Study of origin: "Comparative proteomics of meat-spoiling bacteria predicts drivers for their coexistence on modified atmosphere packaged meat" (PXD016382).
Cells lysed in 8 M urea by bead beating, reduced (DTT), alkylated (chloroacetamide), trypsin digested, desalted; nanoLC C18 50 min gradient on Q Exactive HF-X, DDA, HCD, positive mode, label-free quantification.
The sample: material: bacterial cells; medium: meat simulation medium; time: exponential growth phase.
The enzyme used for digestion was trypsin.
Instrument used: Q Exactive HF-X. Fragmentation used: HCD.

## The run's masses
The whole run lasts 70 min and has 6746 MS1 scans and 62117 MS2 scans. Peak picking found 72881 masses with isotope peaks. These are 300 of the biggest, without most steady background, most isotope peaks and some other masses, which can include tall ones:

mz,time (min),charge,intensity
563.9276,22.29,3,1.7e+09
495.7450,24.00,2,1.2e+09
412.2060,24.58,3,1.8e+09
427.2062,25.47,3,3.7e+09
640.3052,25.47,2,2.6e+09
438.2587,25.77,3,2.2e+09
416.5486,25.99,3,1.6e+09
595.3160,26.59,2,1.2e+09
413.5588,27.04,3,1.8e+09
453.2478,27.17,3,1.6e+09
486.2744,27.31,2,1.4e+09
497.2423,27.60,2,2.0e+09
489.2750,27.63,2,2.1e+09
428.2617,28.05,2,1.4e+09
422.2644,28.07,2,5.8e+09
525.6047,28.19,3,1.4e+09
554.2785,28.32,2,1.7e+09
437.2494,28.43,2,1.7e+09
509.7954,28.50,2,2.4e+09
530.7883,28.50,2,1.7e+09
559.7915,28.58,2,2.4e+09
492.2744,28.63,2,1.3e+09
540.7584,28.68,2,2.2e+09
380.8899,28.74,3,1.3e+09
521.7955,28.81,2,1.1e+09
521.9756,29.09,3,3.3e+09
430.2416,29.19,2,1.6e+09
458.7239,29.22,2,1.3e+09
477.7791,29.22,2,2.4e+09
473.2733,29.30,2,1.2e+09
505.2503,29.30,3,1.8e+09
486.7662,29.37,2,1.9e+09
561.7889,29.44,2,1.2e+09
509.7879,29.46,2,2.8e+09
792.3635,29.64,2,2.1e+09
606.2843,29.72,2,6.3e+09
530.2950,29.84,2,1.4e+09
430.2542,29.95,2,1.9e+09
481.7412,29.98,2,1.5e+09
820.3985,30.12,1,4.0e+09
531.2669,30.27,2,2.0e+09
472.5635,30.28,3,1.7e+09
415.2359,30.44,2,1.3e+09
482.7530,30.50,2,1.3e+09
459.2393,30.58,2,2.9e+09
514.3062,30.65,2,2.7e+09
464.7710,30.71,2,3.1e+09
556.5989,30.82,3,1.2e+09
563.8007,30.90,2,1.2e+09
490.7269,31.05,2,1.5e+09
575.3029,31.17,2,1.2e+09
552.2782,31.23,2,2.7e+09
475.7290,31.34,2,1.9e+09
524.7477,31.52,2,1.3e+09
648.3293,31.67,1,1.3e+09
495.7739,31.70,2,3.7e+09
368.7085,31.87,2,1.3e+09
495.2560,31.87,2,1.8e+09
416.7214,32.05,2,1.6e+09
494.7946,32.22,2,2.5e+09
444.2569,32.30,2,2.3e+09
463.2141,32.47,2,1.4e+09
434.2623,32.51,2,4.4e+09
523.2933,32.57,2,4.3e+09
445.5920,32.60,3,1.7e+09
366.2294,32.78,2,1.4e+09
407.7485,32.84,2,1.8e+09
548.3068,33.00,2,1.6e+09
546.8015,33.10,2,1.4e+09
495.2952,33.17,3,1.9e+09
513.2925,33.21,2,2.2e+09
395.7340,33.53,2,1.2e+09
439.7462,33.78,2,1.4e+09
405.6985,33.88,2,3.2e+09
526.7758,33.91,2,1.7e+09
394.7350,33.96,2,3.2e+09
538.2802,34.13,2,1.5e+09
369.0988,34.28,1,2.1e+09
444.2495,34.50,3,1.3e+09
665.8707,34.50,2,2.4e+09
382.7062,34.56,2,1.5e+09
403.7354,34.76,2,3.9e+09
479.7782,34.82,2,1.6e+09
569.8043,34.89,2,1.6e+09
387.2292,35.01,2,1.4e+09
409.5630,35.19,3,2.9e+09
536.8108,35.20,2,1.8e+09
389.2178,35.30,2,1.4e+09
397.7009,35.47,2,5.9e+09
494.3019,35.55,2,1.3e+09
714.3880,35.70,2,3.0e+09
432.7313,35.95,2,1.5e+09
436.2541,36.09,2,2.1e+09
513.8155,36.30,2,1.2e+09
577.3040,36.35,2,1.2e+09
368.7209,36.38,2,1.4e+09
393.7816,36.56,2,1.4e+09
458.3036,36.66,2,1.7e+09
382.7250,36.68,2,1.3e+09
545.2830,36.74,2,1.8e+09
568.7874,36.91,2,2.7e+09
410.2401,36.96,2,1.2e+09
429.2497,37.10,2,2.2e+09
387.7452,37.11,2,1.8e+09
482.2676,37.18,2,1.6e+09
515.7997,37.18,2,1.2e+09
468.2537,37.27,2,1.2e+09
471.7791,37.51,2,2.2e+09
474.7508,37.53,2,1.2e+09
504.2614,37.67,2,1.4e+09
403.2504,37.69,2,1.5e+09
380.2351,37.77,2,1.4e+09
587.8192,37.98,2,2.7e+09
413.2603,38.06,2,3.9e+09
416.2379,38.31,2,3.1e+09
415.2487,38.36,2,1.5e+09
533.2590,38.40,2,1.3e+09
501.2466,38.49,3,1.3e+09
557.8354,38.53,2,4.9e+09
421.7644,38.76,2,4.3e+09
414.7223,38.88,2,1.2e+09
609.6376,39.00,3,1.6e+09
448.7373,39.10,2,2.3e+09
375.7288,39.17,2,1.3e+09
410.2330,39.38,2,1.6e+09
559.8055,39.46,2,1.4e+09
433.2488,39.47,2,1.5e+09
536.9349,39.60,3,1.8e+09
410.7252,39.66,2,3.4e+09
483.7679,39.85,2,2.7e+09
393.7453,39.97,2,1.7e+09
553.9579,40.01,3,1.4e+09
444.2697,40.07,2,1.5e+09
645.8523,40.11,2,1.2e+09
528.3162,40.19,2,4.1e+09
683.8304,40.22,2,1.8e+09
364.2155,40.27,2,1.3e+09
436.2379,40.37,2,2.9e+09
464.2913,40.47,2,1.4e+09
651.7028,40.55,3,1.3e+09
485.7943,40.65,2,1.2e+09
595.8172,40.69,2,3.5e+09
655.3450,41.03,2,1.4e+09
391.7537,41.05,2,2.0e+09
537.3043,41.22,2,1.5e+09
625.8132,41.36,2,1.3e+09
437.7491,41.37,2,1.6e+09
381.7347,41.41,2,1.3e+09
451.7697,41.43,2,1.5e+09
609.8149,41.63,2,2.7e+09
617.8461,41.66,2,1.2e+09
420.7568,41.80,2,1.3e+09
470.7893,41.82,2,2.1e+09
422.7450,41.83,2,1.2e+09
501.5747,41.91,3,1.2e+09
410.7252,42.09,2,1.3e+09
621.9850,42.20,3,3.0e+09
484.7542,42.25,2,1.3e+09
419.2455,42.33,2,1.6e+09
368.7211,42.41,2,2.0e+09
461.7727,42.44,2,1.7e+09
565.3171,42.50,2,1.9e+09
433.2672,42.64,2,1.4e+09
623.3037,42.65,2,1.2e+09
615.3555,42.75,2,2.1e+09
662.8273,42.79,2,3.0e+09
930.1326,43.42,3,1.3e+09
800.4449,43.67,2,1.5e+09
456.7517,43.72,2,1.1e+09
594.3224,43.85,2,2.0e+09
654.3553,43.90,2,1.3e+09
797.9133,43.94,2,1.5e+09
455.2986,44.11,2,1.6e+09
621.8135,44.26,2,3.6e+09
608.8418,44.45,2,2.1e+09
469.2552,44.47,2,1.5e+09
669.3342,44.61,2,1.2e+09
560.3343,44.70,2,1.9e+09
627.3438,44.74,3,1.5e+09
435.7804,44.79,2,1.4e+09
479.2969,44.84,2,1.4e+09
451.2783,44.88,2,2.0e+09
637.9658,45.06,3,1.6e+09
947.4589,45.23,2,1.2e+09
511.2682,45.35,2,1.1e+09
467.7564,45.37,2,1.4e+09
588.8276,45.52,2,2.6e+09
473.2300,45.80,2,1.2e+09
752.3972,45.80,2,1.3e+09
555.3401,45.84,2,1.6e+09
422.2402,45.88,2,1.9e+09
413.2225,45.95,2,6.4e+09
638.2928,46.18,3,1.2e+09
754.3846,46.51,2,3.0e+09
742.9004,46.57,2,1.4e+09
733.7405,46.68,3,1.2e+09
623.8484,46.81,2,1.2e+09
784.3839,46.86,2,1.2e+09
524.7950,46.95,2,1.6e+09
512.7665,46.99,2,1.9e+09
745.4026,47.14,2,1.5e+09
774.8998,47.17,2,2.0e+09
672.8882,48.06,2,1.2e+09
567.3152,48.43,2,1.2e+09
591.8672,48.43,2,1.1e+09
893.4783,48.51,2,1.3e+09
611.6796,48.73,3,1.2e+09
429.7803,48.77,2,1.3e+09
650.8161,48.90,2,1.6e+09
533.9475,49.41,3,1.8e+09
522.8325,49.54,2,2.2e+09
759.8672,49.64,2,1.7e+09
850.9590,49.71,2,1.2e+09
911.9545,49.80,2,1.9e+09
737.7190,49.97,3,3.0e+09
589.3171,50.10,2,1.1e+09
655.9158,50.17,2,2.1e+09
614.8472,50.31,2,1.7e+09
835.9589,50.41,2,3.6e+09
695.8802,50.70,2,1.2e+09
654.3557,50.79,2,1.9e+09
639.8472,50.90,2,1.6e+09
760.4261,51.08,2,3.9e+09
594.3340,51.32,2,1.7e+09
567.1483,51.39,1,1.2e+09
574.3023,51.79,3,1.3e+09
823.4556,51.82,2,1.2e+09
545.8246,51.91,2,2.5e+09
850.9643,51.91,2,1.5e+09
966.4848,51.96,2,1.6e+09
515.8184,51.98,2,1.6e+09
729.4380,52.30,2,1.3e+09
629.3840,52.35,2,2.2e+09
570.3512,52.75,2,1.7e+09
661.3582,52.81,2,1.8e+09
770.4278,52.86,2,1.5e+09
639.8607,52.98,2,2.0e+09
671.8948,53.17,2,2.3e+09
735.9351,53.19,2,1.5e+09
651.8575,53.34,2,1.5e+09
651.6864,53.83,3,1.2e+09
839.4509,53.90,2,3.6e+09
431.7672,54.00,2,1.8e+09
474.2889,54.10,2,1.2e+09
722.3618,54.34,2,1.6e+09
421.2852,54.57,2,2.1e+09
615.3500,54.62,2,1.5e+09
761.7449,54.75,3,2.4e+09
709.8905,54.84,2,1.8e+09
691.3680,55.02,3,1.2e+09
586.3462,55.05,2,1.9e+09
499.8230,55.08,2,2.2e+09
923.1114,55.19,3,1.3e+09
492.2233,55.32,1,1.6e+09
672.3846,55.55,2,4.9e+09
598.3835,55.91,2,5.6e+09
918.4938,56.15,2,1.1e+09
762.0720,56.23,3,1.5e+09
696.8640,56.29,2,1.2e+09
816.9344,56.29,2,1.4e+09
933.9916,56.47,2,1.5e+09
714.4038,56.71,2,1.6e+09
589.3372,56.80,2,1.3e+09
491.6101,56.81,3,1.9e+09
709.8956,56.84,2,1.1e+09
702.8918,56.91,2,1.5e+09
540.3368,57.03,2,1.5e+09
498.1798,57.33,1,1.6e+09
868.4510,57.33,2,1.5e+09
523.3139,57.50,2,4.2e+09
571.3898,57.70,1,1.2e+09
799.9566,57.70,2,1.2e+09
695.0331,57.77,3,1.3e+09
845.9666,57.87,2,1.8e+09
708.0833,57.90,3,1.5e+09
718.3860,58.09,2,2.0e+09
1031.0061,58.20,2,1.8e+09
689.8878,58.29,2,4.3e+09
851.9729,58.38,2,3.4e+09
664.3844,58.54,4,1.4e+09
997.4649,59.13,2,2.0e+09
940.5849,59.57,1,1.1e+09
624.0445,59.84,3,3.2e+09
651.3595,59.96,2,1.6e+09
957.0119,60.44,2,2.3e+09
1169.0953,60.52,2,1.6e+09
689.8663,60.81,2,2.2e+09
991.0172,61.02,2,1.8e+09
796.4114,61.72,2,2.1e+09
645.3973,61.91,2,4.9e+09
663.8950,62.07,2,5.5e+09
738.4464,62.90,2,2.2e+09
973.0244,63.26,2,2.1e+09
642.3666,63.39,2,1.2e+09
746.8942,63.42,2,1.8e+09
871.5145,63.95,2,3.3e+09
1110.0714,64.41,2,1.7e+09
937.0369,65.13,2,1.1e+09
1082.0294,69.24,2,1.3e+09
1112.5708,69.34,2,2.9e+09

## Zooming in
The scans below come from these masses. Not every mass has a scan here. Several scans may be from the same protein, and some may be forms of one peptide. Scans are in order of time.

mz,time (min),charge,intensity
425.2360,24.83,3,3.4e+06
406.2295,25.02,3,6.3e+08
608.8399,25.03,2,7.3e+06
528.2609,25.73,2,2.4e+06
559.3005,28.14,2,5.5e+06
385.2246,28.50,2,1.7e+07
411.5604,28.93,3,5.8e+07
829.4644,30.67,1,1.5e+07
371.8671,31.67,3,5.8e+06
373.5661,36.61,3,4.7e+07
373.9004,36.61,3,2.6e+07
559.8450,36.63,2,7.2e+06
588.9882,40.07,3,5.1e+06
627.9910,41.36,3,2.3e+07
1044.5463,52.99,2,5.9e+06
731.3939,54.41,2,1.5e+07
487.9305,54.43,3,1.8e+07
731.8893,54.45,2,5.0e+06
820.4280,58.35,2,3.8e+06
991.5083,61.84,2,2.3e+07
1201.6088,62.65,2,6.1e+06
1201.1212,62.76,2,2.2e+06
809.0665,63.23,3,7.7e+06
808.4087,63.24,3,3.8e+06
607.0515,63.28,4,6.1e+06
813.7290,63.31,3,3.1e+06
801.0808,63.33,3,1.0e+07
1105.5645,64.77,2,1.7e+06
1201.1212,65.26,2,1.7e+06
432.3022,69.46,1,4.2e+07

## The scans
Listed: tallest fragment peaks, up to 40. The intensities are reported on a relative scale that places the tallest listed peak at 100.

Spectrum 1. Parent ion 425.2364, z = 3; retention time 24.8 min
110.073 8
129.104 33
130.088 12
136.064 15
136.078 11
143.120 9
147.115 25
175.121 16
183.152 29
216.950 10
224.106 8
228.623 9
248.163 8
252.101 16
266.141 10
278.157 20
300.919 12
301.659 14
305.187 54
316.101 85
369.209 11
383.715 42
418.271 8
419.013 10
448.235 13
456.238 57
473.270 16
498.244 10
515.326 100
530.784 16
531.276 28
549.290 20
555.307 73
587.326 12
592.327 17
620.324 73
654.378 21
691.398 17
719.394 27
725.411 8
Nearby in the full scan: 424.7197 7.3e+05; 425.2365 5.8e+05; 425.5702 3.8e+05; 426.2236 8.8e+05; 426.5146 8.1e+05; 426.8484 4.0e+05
Call: RAGYTAVVSH(+57.02)R - more likely than not
Protein: Enolase (eno, A0A2R7ZY60), if the peptide is right
Identified fragments:
ion	m/z
y1	175.121
y2	369.209
y3	456.238
y3^2	228.623
y4	555.307
y4^2	278.157
y5	654.378
y6	725.411
b4	448.235
b5	549.290
b6	620.324
b7	719.394
b5-H2O	531.276
b5-H2O^2	266.141
b6-H2O^2	301.659
a6	592.327
a7	691.398
imm. H	110.073
imm. Y	136.078

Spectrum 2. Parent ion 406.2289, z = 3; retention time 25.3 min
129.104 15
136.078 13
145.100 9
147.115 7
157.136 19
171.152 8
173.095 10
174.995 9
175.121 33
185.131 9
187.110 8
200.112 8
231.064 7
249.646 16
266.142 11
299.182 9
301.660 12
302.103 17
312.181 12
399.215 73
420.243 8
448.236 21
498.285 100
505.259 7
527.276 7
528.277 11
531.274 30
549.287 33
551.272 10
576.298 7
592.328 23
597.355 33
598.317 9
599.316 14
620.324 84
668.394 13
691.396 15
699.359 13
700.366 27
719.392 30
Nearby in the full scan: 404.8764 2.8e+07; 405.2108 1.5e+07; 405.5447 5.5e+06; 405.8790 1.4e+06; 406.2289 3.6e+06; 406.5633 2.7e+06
Call: RAGYTAVVSHR - almost certain
Protein: Enolase (eno, A0A2R7ZY60)
Identified fragments:
ion	m/z
y1	175.121
y2	312.181
y3	399.215
y3^2	200.112
y4	498.285
y4^2	249.646
y5	597.355
y5^2	299.182
y6	668.394
b4	448.236
b5	549.287
b6	620.324
b7	719.392
b5-H2O	531.274
b5-H2O^2	266.142
b6-H2O^2	301.660
a4	420.243
a6	592.328
a7	691.396
int. TA-CO	145.100
int. TA	173.095
int. VS	187.110
imm. Y	136.078

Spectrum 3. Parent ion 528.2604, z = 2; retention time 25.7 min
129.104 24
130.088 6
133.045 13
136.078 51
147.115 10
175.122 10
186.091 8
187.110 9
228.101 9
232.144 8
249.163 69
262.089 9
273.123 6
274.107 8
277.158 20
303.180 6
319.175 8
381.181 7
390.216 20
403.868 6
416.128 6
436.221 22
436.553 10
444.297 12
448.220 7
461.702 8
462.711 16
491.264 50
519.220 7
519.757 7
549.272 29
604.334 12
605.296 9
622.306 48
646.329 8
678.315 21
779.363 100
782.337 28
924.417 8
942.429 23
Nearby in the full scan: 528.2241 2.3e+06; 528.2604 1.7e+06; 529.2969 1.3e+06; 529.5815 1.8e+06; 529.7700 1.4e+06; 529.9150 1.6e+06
Call: IYTETESGR - almost certain
Protein: Resolvase (CKN69_02970, A0A2R8A4H7)
Identified fragments:
ion	m/z
y1	175.122
y2	232.144
y3	319.175
y4	448.220
y5	549.272
y6	678.315
y7	779.363
y8	942.429
b2	277.158
y7-H2O^2	381.181
y8-H2O	924.417
y8-H2O^2	462.711
a2	249.163
int. ESG	274.107
imm. Y	136.078

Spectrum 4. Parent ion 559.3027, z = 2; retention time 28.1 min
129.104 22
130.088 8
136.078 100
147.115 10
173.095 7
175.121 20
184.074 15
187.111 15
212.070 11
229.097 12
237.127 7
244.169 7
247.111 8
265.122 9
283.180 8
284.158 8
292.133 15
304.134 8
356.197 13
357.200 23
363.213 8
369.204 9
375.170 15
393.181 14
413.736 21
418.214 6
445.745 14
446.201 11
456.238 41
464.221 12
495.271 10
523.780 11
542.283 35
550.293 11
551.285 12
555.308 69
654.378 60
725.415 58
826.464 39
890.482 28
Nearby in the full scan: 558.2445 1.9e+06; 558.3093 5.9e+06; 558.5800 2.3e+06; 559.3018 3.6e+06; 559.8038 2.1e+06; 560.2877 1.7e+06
Call: AGYTAVVSH(+57.02)R - highly likely
Protein: Enolase (eno, A0A2R7ZY60)
Identified fragments:
ion	m/z
y1	175.121
y2	369.204
y3	456.238
y4	555.308
y5	654.378
y6	725.415
y6^2	363.213
y7	826.464
y7^2	413.736
y8^2	495.271
y9^2	523.780
b3	292.133
b4	393.181
b5	464.221
b4-H2O	375.170
precursor-H2O^2	550.293
int. TA	173.095
int. VS	187.111
int. YT-CO	237.127
int. YT-H2O	247.111
int. YT	265.122
imm. Y	136.078

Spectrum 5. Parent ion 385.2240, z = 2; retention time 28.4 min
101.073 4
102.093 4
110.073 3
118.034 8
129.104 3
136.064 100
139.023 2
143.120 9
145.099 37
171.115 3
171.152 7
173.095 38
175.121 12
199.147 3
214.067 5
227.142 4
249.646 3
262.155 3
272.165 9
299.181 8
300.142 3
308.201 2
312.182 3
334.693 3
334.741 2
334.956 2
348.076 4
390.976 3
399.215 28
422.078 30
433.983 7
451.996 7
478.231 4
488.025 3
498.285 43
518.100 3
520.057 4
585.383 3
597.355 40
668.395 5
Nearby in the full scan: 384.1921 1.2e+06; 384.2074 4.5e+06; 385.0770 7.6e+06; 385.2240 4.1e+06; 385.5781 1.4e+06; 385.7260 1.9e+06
Against scan 2, this peptide measures about 447.23 Da lighter. The peaks in common include scan 2's y1, y2, y3, y4, y4^2, y5, y5^2 and y6. Moved by the same mass: that scan's b6 to 173.095 (b2 here), b7 to 272.165 (b3 here).
Call: TAVVSHR - almost certain
Protein: Enolase (eno, A0A2R7ZY60)
Identified fragments:
ion	m/z
y1	175.121
y2	312.182
y3	399.215
y4	498.285
y4^2	249.646
y5	597.355
y5^2	299.181
y6	668.395
b2	173.095
b3	272.165
a2	145.099
int. AV-CO	143.120
int. AV	171.115
int. VV-CO	171.152
int. VV	199.147
imm. H	110.073

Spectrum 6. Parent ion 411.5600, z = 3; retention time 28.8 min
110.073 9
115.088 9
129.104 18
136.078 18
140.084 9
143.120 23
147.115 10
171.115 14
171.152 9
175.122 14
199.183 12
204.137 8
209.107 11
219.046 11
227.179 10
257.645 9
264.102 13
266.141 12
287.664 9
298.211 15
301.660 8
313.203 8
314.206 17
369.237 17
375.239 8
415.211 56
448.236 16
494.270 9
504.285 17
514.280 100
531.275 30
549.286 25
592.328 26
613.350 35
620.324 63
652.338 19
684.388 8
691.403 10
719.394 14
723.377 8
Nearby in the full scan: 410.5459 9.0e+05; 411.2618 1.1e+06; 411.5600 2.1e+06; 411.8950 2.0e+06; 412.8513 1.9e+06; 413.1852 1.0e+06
Against scan 2, this peptide measures about 15.99 Da heavier. Recurring here: scan 2's b4, b5, b6, b7 and y1. Moved by the same mass, divided by the ion's charge: that scan's y3 to 415.211, y4 to 514.280, y4^2 to 257.645, y5 to 613.350, y6 to 684.388.
Call: RAGYTAVVSH(+15.99)R - more likely than not
Protein: Enolase (eno, A0A2R7ZY60), if the peptide is right
Identified fragments:
ion	m/z
y1	175.122
y3	415.211
y4	514.280
y4^2	257.645
y5	613.350
y6	684.388
b4	448.236
b5	549.286
b6	620.324
b7	719.394
b5-H2O	531.275
b5-H2O^2	266.141
b6-H2O^2	301.660
a6	592.328
a7	691.403
int. AV-CO	143.120
int. AV	171.115
imm. H	110.073
imm. Y	136.078

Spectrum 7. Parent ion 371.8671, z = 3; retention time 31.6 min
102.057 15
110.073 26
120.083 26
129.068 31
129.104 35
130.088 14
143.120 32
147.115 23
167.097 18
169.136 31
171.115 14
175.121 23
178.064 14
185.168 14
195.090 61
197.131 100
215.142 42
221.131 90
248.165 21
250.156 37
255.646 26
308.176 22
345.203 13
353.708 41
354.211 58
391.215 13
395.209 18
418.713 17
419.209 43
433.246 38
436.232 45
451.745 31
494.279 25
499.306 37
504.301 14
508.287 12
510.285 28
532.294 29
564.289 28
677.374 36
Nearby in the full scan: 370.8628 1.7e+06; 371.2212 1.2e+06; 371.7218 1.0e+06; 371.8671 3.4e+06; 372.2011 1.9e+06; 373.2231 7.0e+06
Call: EIGHLMGQTK - almost certain
Protein: DUF2177 domain-containing protein (CKN69_04645, A0A7Z8CZR1)
Identified fragments:
ion	m/z
y1	147.115
y2	248.165
y4	433.246
y5	564.289
y6	677.374
y8^2	436.232
y1-H2O	129.104
y1-NH3	130.088
b4-H2O	419.209
b5-H2O	532.294
a1	102.057
a2	215.142
int. IGH	308.176
imm. H	110.073

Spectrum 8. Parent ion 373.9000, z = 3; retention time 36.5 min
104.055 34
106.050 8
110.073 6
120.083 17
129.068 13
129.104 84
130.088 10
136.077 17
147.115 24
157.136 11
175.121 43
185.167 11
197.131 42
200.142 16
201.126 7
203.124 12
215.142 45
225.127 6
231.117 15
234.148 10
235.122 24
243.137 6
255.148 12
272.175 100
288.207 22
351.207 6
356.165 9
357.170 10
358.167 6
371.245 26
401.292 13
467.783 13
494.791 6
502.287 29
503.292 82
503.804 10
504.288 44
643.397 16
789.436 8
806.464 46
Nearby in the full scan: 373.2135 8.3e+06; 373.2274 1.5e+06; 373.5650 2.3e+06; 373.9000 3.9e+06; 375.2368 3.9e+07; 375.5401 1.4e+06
Call: IAKYNQLIR via the M+1 peak - about even / IAKYNQLLR via the M+1 peak - about even
Leucine and isoleucine cannot be told apart here.
Protein: Enolase (eno, A0A2R7ZY60)
Identified fragments, assuming the first:
ion	m/z
y1	175.121
y2	288.207
y3	401.292
y5	643.397
y6	806.464
y7^2	467.783
y6-NH3	789.436
y8-NH3^2	494.791
a2	157.136
imm. Y	136.077

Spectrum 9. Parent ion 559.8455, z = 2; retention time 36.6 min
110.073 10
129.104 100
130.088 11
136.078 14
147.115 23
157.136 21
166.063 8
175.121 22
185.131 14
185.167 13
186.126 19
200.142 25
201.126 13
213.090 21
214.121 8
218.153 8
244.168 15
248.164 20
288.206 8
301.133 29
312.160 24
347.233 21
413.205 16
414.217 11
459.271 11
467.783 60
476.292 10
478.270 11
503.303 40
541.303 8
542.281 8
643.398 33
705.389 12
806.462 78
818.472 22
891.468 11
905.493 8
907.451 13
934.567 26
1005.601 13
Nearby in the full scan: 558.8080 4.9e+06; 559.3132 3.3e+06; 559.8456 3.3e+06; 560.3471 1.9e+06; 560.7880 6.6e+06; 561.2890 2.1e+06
Call: IAKYNQLLR - highly likely / IAKYNQLIR - less likely
Leucine and isoleucine cannot be told apart here.
Protein: Enolase (eno, A0A2R7ZY60)
Identified fragments, assuming the first:
ion	m/z
y1	175.121
y2	288.206
y5	643.398
y6	806.462
y7	934.567
y7^2	467.783
y8	1005.601
y8^2	503.303
b2	185.131
b4	476.292
y7-NH3^2	459.271
a2	157.136
imm. Y	136.078

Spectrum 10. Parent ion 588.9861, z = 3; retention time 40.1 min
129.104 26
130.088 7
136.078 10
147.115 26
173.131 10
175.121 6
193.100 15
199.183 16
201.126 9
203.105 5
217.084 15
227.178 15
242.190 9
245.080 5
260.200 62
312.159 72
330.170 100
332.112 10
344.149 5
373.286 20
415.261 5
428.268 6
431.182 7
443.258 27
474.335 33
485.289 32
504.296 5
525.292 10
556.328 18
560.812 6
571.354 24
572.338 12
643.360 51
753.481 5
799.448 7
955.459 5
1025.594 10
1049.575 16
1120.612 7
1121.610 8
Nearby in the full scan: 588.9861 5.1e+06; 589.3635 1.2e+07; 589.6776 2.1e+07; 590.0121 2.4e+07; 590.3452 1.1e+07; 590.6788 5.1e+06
Call: not identified

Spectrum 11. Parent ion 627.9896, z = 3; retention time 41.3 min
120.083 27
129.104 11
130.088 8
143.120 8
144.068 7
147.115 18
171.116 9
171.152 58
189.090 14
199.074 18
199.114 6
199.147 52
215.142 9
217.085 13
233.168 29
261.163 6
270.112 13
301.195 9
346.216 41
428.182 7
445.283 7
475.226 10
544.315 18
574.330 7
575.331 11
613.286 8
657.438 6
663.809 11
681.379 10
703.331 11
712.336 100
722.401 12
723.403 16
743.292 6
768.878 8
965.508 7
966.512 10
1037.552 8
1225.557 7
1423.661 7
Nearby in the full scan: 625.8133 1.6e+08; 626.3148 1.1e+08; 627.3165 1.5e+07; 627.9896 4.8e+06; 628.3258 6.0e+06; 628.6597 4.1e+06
Call: VVFIPTNDEADHPNSVK - almost certain
Protein: L-serine deaminase (sdaAB, A0A2R8A0Q3)
Identified fragments:
ion	m/z
y1	147.115
y5	544.315
y6	681.379
y11	1225.557
y11^2	613.286
y12^2	663.809
y13	1423.661
y13^2	712.336
y14^2	768.878
b2	199.147
b3	346.216
y1-H2O	129.104
y1-NH3	130.088
y13-H2O^2	703.331
a2	171.152
int. FI-CO	233.168
int. FI	261.163
int. PTND	428.182
imm. F	120.083

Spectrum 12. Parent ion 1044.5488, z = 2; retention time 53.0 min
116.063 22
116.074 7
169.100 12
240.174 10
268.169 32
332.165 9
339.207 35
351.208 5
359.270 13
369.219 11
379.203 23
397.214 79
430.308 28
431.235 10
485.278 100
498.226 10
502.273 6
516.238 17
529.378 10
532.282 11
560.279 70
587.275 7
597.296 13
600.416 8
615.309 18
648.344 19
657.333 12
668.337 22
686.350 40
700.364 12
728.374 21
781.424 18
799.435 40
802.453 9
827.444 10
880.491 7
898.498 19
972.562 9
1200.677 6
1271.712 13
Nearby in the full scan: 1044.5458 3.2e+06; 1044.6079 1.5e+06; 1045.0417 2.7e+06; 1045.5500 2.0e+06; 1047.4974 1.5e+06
Call: GETEDATIADIAVATNAGQIK - about even
Protein: Enolase (eno, A0A2R7ZY60), if the peptide is right
Identified fragments:
ion	m/z
y8	802.453
y10	972.562
y12	1200.677
y13	1271.712
y17-H2O^2	827.444

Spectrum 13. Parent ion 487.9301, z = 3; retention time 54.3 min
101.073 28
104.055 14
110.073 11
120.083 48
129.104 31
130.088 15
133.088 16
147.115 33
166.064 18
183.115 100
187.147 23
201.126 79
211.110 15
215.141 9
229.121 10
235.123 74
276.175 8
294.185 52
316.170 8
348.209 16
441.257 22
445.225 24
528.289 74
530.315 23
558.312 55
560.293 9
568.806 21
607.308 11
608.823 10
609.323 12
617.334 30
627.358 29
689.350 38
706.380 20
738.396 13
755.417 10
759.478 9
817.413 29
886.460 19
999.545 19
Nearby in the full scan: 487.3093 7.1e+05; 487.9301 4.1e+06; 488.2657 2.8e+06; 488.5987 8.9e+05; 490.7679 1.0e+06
Call: EVPHIMQVSFFK - almost certain
Protein: L-serine deaminase (sdaAB, A0A2R8A0Q3)
Identified fragments:
ion	m/z
y1	147.115
y2	294.185
y3	441.257
y4	528.289
y5	627.358
y6	755.417
y7	886.460
y8	999.545
y9^2	568.806
y10^2	617.334
b2	229.121
y1-H2O	129.104
y1-NH3	130.088
y2-H2O	276.175
y6-NH3	738.396
y9-NH3^2	560.293
y10-NH3^2	608.823
b2-H2O	211.110
b4-H2O	445.225
b5-H2O	558.312
b6-H2O	689.350
b7-H2O	817.413
a2	201.126
int. PH	235.123
int. PHI	348.209
int. PHIMQ	607.308
int. PHIMQV	706.380
imm. Q	101.073
imm. M	104.055
imm. H	110.073
imm. F	120.083
y10-NH3^2 M+1	609.323

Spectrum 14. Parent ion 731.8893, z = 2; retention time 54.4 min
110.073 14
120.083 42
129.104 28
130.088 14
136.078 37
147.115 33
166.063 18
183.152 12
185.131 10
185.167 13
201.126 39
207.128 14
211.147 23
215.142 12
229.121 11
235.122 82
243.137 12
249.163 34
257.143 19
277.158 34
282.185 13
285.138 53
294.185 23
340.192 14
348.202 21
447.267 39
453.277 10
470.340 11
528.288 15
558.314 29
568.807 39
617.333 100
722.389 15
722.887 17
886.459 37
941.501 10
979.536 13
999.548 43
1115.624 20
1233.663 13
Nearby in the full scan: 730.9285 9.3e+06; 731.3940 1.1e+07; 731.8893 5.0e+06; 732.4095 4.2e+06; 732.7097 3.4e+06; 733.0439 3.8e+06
Call: EVPHIMQVSFFK via the M+1 peak - almost certain
Protein: L-serine deaminase (sdaAB, A0A2R8A0Q3)
Identified fragments:
ion	m/z
y1	147.115
y2	294.185
y4	528.288
y7	886.459
y8	999.548
y9^2	568.807
y10	1233.663
y10^2	617.333
b2	229.121
y1-H2O	129.104
y1-NH3	130.088
y2-NH3	277.158
b5-H2O	558.314
a2	201.126
precursor-H2O^2	722.389
int. PH-CO	207.128
int. PH	235.122
imm. H	110.073
imm. F	120.083
precursor-H2O^2 M+1	722.887

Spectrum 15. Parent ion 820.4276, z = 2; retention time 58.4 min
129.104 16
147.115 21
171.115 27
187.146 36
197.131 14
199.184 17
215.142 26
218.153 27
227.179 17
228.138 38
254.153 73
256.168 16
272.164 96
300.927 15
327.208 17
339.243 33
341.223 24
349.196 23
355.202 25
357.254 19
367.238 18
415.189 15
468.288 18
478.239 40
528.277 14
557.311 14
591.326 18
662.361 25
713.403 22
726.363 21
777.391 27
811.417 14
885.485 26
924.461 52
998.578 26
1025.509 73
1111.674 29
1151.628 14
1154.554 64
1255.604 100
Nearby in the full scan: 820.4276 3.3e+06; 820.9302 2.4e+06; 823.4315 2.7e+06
Call: IGTLTETFDAIEMAK - almost certain
Protein: Enolase (eno, A0A2R7ZY60)
Identified fragments:
ion	m/z
y1	147.115
y2	218.153
y3	349.196
y4	478.239
y5	591.326
y6	662.361
y7	777.391
y8	924.461
y9	1025.509
y10	1154.554
y11	1255.604
b2	171.115
b3	272.164
y1-H2O	129.104
y13-H2O^2	726.363
b3-H2O	254.153
b4-H2O	367.238
b5-H2O	468.288
precursor-H2O^2	811.417
int. TL-CO	187.146
int. TL-H2O	197.131
int. TL	215.142

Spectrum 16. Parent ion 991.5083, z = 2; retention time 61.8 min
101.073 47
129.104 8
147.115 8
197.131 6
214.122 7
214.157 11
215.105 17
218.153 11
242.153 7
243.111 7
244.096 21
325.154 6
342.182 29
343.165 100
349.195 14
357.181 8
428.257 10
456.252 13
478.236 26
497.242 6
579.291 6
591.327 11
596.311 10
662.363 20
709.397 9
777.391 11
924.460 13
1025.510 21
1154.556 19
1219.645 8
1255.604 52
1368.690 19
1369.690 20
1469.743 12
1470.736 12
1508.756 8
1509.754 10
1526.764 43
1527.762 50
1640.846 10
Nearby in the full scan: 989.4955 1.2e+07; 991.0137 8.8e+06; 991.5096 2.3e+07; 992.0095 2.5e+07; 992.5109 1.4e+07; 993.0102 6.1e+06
Against scan 15, this peptide measures about 342.16 Da heavier. Recurring here: that scan's y4, y5, y6, y7, y8, y9, y10 and y11.
Call: VN(+0.98)QIGTLTETFDAIEMAK - highly likely
Protein: Enolase (eno, A0A2R7ZY60)
Identified fragments:
ion	m/z
y1	147.115
y2	218.153
y3	349.195
y4	478.236
y5	591.327
y6	662.363
y7	777.391
y8	924.460
y9	1025.510
y10	1154.556
y11	1255.604
y12	1368.690
y13	1469.743
y14	1526.764
b2	215.105
b3	343.165
b4	456.252
y1-H2O	129.104
y14-H2O	1508.756
b3-H2O	325.154
b6-H2O	596.311
b7-H2O	709.397
a4	428.257
int. QI-CO	214.157
int. QI	242.153
int. N(+0.98)Q	244.096
int. N(+0.98)QI	357.181
imm. Q	101.073
y12 M+1	1369.690
y13 M+1	1470.736
y14-H2O M+1	1509.754
y14 M+1	1527.762

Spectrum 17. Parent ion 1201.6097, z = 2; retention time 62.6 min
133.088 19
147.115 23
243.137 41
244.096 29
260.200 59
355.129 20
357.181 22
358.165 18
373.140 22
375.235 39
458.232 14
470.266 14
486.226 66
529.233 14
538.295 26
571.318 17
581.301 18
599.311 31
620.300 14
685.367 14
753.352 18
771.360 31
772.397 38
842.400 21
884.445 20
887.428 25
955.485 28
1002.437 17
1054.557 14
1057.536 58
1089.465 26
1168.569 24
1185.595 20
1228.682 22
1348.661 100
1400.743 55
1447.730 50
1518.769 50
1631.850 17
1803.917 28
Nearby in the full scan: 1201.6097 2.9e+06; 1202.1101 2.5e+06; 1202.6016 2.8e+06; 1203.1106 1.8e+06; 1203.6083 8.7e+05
Call: IEDQLGDLAVYQGLDSFYN(+0.98)LK - almost certain
Protein: Enolase (eno, A0A2R7ZY60)
Identified fragments:
ion	m/z
y1	147.115
y2	260.200
y4	538.295
y5	685.367
y6	772.397
y7	887.428
y9	1057.536
y10	1185.595
y11	1348.661
y12	1447.730
y13	1518.769
y14	1631.850
y16	1803.917
b2	243.137
b3	358.165
b4	486.226
b5	599.311
b7	771.360
b8	884.445
b9	955.485
b10	1054.557
y10-NH3	1168.569
b5-H2O	581.301
b7-H2O	753.352
a4	458.232
a5	571.318
int. DQ	244.096
int. EDQ-H2O	355.129
int. DQL	357.181
int. EDQ	373.140

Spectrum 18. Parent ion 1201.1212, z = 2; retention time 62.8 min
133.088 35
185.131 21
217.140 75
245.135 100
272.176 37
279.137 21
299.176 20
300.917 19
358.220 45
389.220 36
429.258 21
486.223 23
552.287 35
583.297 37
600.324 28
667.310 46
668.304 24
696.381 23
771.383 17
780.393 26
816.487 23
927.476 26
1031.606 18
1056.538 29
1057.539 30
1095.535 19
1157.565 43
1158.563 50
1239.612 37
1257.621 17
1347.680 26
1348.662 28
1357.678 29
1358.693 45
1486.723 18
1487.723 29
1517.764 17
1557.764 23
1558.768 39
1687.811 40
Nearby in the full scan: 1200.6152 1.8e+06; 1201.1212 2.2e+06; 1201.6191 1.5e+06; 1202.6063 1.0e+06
Relative to scan 17, this peptide measures about 0.98 Da lighter. Shared peaks include that scan's b4. Moved by the same mass: that scan's y9 to 1056.538, y11 to 1347.680, y13 to 1517.764.
Call: IEDQLGDLAVYQGLDSFYNLK - about even
Protein: Enolase (eno, A0A2R7ZY60), if the peptide is right
Identified fragments:
ion	m/z
y9	1056.538
y11	1347.680
y13	1517.764
b4	486.223
y9 M+1	1057.539

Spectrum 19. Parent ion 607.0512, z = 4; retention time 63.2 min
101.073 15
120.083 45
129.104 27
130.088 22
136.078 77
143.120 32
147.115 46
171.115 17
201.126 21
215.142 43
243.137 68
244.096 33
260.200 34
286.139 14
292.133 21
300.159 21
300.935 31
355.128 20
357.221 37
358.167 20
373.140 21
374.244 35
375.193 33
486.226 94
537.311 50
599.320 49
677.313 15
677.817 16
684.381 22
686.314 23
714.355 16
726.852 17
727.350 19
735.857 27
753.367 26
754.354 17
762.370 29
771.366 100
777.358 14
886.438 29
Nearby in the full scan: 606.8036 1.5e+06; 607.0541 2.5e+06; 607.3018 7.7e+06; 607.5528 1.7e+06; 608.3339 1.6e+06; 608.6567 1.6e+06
Against scan 17, this peptide measures about 22.97 Da heavier. Shared peaks include scan 17's b2, b3, b4, b7, y1 and y2.
Call: IEDQLGDLAVYQGLDSFYNLK, carrying an aluminium ion in place of three protons (+23.958 Da) at an undetermined site - highly likely
Protein: Enolase (eno, A0A2R7ZY60)
Identified fragments:
ion	m/z
y1	147.115
y2	260.200
y3	374.244
y4	537.311
y5	684.381
y12^2	735.857
b2	243.137
b3	358.167
b4	486.226
b7	771.366
y1-H2O	129.104
y1-NH3	130.088
y3-NH3	357.221
y11-H2O^2	677.313
y12-H2O^2	726.852
y13-H2O^2	762.370
a2	215.142
int. LG-CO	143.120
int. LG	171.115
int. DQ	244.096
int. YQ	292.133
int. DLA	300.159
int. EDQ-H2O	355.128
int. EDQ	373.140
imm. Q	101.073
imm. F	120.083
imm. Y	136.078
y11-H2O^2 M+1	677.817
y12-H2O^2 M+1	727.350

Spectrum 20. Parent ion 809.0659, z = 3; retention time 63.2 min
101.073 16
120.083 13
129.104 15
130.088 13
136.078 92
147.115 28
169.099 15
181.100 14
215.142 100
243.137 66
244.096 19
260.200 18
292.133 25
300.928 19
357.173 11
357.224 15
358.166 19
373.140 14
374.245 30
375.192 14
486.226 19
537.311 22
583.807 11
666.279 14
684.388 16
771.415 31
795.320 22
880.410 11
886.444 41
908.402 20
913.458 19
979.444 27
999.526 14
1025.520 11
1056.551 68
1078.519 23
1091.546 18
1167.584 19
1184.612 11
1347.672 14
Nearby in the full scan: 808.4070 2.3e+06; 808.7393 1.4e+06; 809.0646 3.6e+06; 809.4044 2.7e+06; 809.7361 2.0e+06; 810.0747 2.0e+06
The same neutral mass as scan 19, in a different charge state and at about the same time. A modification may sit on another residue here, which would move the fragments between the two sites. Recurring here: that scan's b2, b3, b4, y1, y2, y3 and y4.
Call: IEDQLGDLAVYQGLDSFYNLK + an aluminium ion in place of three protons (+23.958 Da) (site open) - highly likely
Protein: Enolase (eno, A0A2R7ZY60)
Identified fragments:
ion	m/z
y1	147.115
y2	260.200
y3	374.245
y4	537.311
y6	771.415
y7	886.444
y8	999.526
y9	1056.551
y10	1184.612
y11	1347.672
b2	243.137
b3	358.166
b4	486.226
b7	795.320
b8	908.402
b9	979.444
b10	1078.519
y1-H2O	129.104
y1-NH3	130.088
y10-NH3	1167.584
y10-H2O^2	583.807
a2	215.142
a8	880.410
int. DQ	244.096
int. YQ	292.133
int. EDQ	373.140
imm. Q	101.073
imm. F	120.083
imm. Y	136.078

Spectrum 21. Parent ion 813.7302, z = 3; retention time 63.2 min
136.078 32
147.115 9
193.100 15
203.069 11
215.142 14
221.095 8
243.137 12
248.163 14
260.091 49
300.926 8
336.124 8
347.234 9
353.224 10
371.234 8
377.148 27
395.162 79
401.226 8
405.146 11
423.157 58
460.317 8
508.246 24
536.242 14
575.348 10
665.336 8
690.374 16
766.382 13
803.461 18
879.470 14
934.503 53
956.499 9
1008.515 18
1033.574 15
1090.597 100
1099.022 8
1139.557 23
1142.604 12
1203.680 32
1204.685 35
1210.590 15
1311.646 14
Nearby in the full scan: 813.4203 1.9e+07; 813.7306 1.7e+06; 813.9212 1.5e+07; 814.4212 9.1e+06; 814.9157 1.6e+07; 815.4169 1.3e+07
Call: no reliable match

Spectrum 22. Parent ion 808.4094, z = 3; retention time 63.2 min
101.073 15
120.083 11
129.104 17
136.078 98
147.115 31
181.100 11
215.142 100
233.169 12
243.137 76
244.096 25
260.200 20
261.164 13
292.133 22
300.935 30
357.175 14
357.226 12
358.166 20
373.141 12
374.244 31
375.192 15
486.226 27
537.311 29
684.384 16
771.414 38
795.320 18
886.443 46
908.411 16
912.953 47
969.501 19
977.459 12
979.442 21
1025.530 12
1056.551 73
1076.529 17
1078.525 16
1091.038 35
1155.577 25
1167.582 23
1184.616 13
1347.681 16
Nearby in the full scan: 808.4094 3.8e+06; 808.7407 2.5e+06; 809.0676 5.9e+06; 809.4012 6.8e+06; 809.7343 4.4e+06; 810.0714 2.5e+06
Relative to scan 19, the neutral mass is about 1.97 Da lighter. The peaks in common include scan 19's b2, b3, b4, y1, y2, y3, y4 and y5.
Call: IEDQLGDLAVYQGLDSFYNLK with a sodium ion in place of a proton (+21.982 Da); the site is not settled - highly likely
Protein: Enolase (eno, A0A2R7ZY60)
Identified fragments:
ion	m/z
y1	147.115
y2	260.200
y3	374.244
y4	537.311
y5	684.384
y6	771.414
y7	886.443
y9	1056.551
y10	1184.616
y11	1347.681
y16^2	912.953
y17^2	969.501
y19^2	1091.038
y20^2	1155.577
b2	243.137
b3	358.166
b4	486.226
b9	977.459
b10	1076.529
y1-H2O	129.104
y10-NH3	1167.582
a2	215.142
int. DQ	244.096
int. YQ	292.133
int. EDQ	373.141
imm. Q	101.073
imm. F	120.083
imm. Y	136.078

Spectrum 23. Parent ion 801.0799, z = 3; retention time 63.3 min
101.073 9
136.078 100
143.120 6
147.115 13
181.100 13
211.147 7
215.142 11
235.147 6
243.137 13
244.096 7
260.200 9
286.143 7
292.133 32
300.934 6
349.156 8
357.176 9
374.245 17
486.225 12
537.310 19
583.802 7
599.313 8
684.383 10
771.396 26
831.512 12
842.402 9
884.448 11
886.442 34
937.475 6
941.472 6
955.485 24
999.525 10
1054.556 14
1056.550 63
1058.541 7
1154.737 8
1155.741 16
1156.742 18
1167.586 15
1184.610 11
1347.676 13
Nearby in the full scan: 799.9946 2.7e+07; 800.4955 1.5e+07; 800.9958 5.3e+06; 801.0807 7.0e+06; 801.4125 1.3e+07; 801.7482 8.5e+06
Against scan 17, this peptide measures about 0.99 Da lighter. Recurring here: that scan's b2, b4, b5, b8, b9, b10, y1 and y2. Shifted by that mass: that scan's y4 to 537.310, y5 to 684.383, y7 to 886.442, y9 to 1056.550, y10 to 1184.610.
Call: IEDQLGDLAVYQGLDSFYNLK - almost certain
Protein: Enolase (eno, A0A2R7ZY60)
Identified fragments:
ion	m/z
y1	147.115
y2	260.200
y3	374.245
y4	537.310
y5	684.383
y7	886.442
y8	999.525
y9	1056.550
y10	1184.610
y11	1347.676
b2	243.137
b4	486.225
b5	599.313
b8	884.448
b9	955.485
b10	1054.556
y10-NH3	1167.586
y10-H2O^2	583.802
b9-H2O	937.475
a2	215.142
int. DQ	244.096
int. LGD	286.143
int. YQ	292.133
int. YQG	349.156
imm. Q	101.073
imm. Y	136.078

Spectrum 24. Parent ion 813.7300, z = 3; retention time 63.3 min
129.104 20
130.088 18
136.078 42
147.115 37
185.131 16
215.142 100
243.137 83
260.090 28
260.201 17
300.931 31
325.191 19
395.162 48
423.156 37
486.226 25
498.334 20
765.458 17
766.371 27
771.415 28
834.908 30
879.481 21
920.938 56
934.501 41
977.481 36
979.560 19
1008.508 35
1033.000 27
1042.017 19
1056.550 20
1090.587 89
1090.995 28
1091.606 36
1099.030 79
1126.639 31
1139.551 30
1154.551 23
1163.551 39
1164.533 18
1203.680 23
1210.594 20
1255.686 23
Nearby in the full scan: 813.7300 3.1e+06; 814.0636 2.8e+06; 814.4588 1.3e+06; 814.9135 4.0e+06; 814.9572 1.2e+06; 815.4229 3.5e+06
Call: IEDQLGDLAVYQGLDSFYNLK, carrying a calcium ion in place of two protons (+37.947 Da) at an undetermined site - about even
Protein: Enolase (eno, A0A2R7ZY60), if the peptide is right
Identified fragments:
ion	m/z
y1	147.115
y2	260.201
y6	771.415
y9	1056.550
y16^2	920.938
y17^2	977.481
y19^2	1099.030
y20^2	1163.551
b2	243.137
b4	486.226
y1-H2O	129.104
y1-NH3	130.088
y18-NH3^2	1033.000
y20-H2O^2	1154.551
a2	215.142
int. LA	185.131
imm. Y	136.078

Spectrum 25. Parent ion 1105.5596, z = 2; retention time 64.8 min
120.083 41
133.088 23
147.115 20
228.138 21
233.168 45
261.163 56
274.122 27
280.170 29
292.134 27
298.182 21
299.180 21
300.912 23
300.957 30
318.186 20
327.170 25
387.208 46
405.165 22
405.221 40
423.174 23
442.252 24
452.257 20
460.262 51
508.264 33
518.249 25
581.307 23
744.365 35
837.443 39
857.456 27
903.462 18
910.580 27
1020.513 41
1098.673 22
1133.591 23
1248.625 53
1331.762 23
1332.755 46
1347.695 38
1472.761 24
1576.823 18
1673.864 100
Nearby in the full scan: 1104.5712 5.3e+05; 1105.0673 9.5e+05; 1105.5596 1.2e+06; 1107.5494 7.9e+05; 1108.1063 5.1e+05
Call: IFGSMPTQVDIYLYESFAK via the M+1 peak - almost certain
Protein: L-serine deaminase (sdaAB, A0A2R8A0Q3)
Identified fragments:
ion	m/z
y1	147.115
y4	452.257
y5	581.307
y6	744.365
y7	857.456
y8	1020.513
y9	1133.591
y10	1248.625
y11	1347.695
y13	1576.823
y14	1673.864
y14^2	837.443
b2	261.163
b3	318.186
b4	405.221
b4-H2O	387.208
b5-H2O	518.249
a2	233.168
int. QV	228.138
int. FGS-H2O	274.122
int. FGS	292.134
int. PTQ	327.170
int. FGSM	423.174
imm. F	120.083

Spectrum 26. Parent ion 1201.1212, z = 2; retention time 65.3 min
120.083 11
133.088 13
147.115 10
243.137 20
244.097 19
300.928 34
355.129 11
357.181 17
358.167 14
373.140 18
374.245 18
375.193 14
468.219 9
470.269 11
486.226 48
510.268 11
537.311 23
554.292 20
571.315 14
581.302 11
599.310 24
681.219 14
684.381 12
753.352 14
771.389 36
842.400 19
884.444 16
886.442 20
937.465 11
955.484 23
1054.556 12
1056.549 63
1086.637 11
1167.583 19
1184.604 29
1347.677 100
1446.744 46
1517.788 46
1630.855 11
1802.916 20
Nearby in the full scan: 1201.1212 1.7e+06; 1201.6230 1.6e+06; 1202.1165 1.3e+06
The same neutral mass as scan 23, at another charge, but 2 min later. Shared peaks include scan 23's y1, y3, y4, y5, y7, y9, y10 and y11.
Call: IEDQLGDLAVYQGLDSFYNLK - almost certain
Protein: Enolase (eno, A0A2R7ZY60)
Identified fragments:
ion	m/z
y1	147.115
y3	374.245
y4	537.311
y5	684.381
y7	886.442
y9	1056.549
y10	1184.604
y11	1347.677
y12	1446.744
y13	1517.788
y14	1630.855
y16	1802.916
b2	243.137
b3	358.167
b4	486.226
b5	599.310
b8	884.444
b9	955.484
b10	1054.556
y10-NH3	1167.583
b4-H2O	468.219
b5-H2O	581.302
b7-H2O	753.352
a5	571.315
int. DQ	244.097
int. EDQ-H2O	355.129
int. DQL	357.181
int. EDQ	373.140
imm. F	120.083

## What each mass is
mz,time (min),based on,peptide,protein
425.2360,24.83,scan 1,RAGYTAVVSH(+57.02)R (uncertain),"eno, if the peptide is right"
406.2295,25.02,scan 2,RAGYTAVVSHR,eno
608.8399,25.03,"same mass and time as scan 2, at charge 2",RAGYTAVVSHR,eno
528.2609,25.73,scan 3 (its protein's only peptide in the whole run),IYTETESGR,Resolvase (A0A2R8A4H7) (rests on one peptide)
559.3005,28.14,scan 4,AGYTAVVSH(+57.02)R,eno
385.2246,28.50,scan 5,TAVVSHR,eno
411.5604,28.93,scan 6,RAGYTAVVSH(+15.99)R (uncertain),"eno, if the peptide is right"
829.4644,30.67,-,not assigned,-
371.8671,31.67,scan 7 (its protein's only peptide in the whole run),EIGHLMGQTK,DUF2177 domain-containing protein (A0A7Z8CZR1) (rests on one peptide)
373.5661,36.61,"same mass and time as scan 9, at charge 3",IAKYNQLLR,eno
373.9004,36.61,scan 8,IAKYNQLIR via the M+1 peak (I or L uncertain),eno
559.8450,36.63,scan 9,IAKYNQLLR,eno
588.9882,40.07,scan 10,not assigned,-
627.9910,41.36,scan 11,VVFIPTNDEADHPNSVK,sdaAB
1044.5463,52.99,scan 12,GETEDATIADIAVATNAGQIK (uncertain),"eno, if the peptide is right"
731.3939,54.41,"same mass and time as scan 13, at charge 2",EVPHIMQVSFFK,sdaAB
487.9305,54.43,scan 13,EVPHIMQVSFFK,sdaAB
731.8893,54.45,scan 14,EVPHIMQVSFFK via the M+1 peak,sdaAB
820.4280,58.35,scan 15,IGTLTETFDAIEMAK,eno
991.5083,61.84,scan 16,VN(+0.98)QIGTLTETFDAIEMAK,eno
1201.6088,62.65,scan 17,IEDQLGDLAVYQGLDSFYN(+0.98)LK,eno
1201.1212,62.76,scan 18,IEDQLGDLAVYQGLDSFYNLK (uncertain),"eno, if the peptide is right"
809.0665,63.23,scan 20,IEDQLGDLAVYQGLDSFYNLK + an aluminium ion in place of three protons (+23.958 Da) (site open),eno
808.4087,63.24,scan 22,IEDQLGDLAVYQGLDSFYNLK with a sodium ion in place of a proton (+21.982 Da); the site is not settled,eno
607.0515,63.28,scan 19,IEDQLGDLAVYQGLDSFYNLK with an aluminium ion in place of three protons (+23.958 Da) (unlocalised),eno
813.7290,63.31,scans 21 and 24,"IEDQLGDLAVYQGLDSFYNLK plus a calcium ion in place of two protons (+37.947 Da), site not determined (only a guess)","eno, if the peptide is right"
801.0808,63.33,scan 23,IEDQLGDLAVYQGLDSFYNLK,eno
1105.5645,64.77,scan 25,IFGSMPTQVDIYLYESFAK via the M+1 peak,sdaAB
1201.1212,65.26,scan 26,IEDQLGDLAVYQGLDSFYNLK,eno
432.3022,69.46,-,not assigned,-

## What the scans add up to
- Scans 2, 4, 5, 8, 9, 15, 16, 17, 19, 20, 22, 23 and 26: 8 peptides of Enolase (eno, A0A2R7ZY60). These scans cover residues 340-368 and 400-429 of its 431 residues. Scans 1, 6, 12, 18 and 24 may belong here too.
- Scans 11, 13, 14 and 25: 3 peptides of L-serine deaminase (sdaAB, A0A2R8A0Q3). These scans cover residues 37-55, 94-110 and 210-221 of its 221 residues.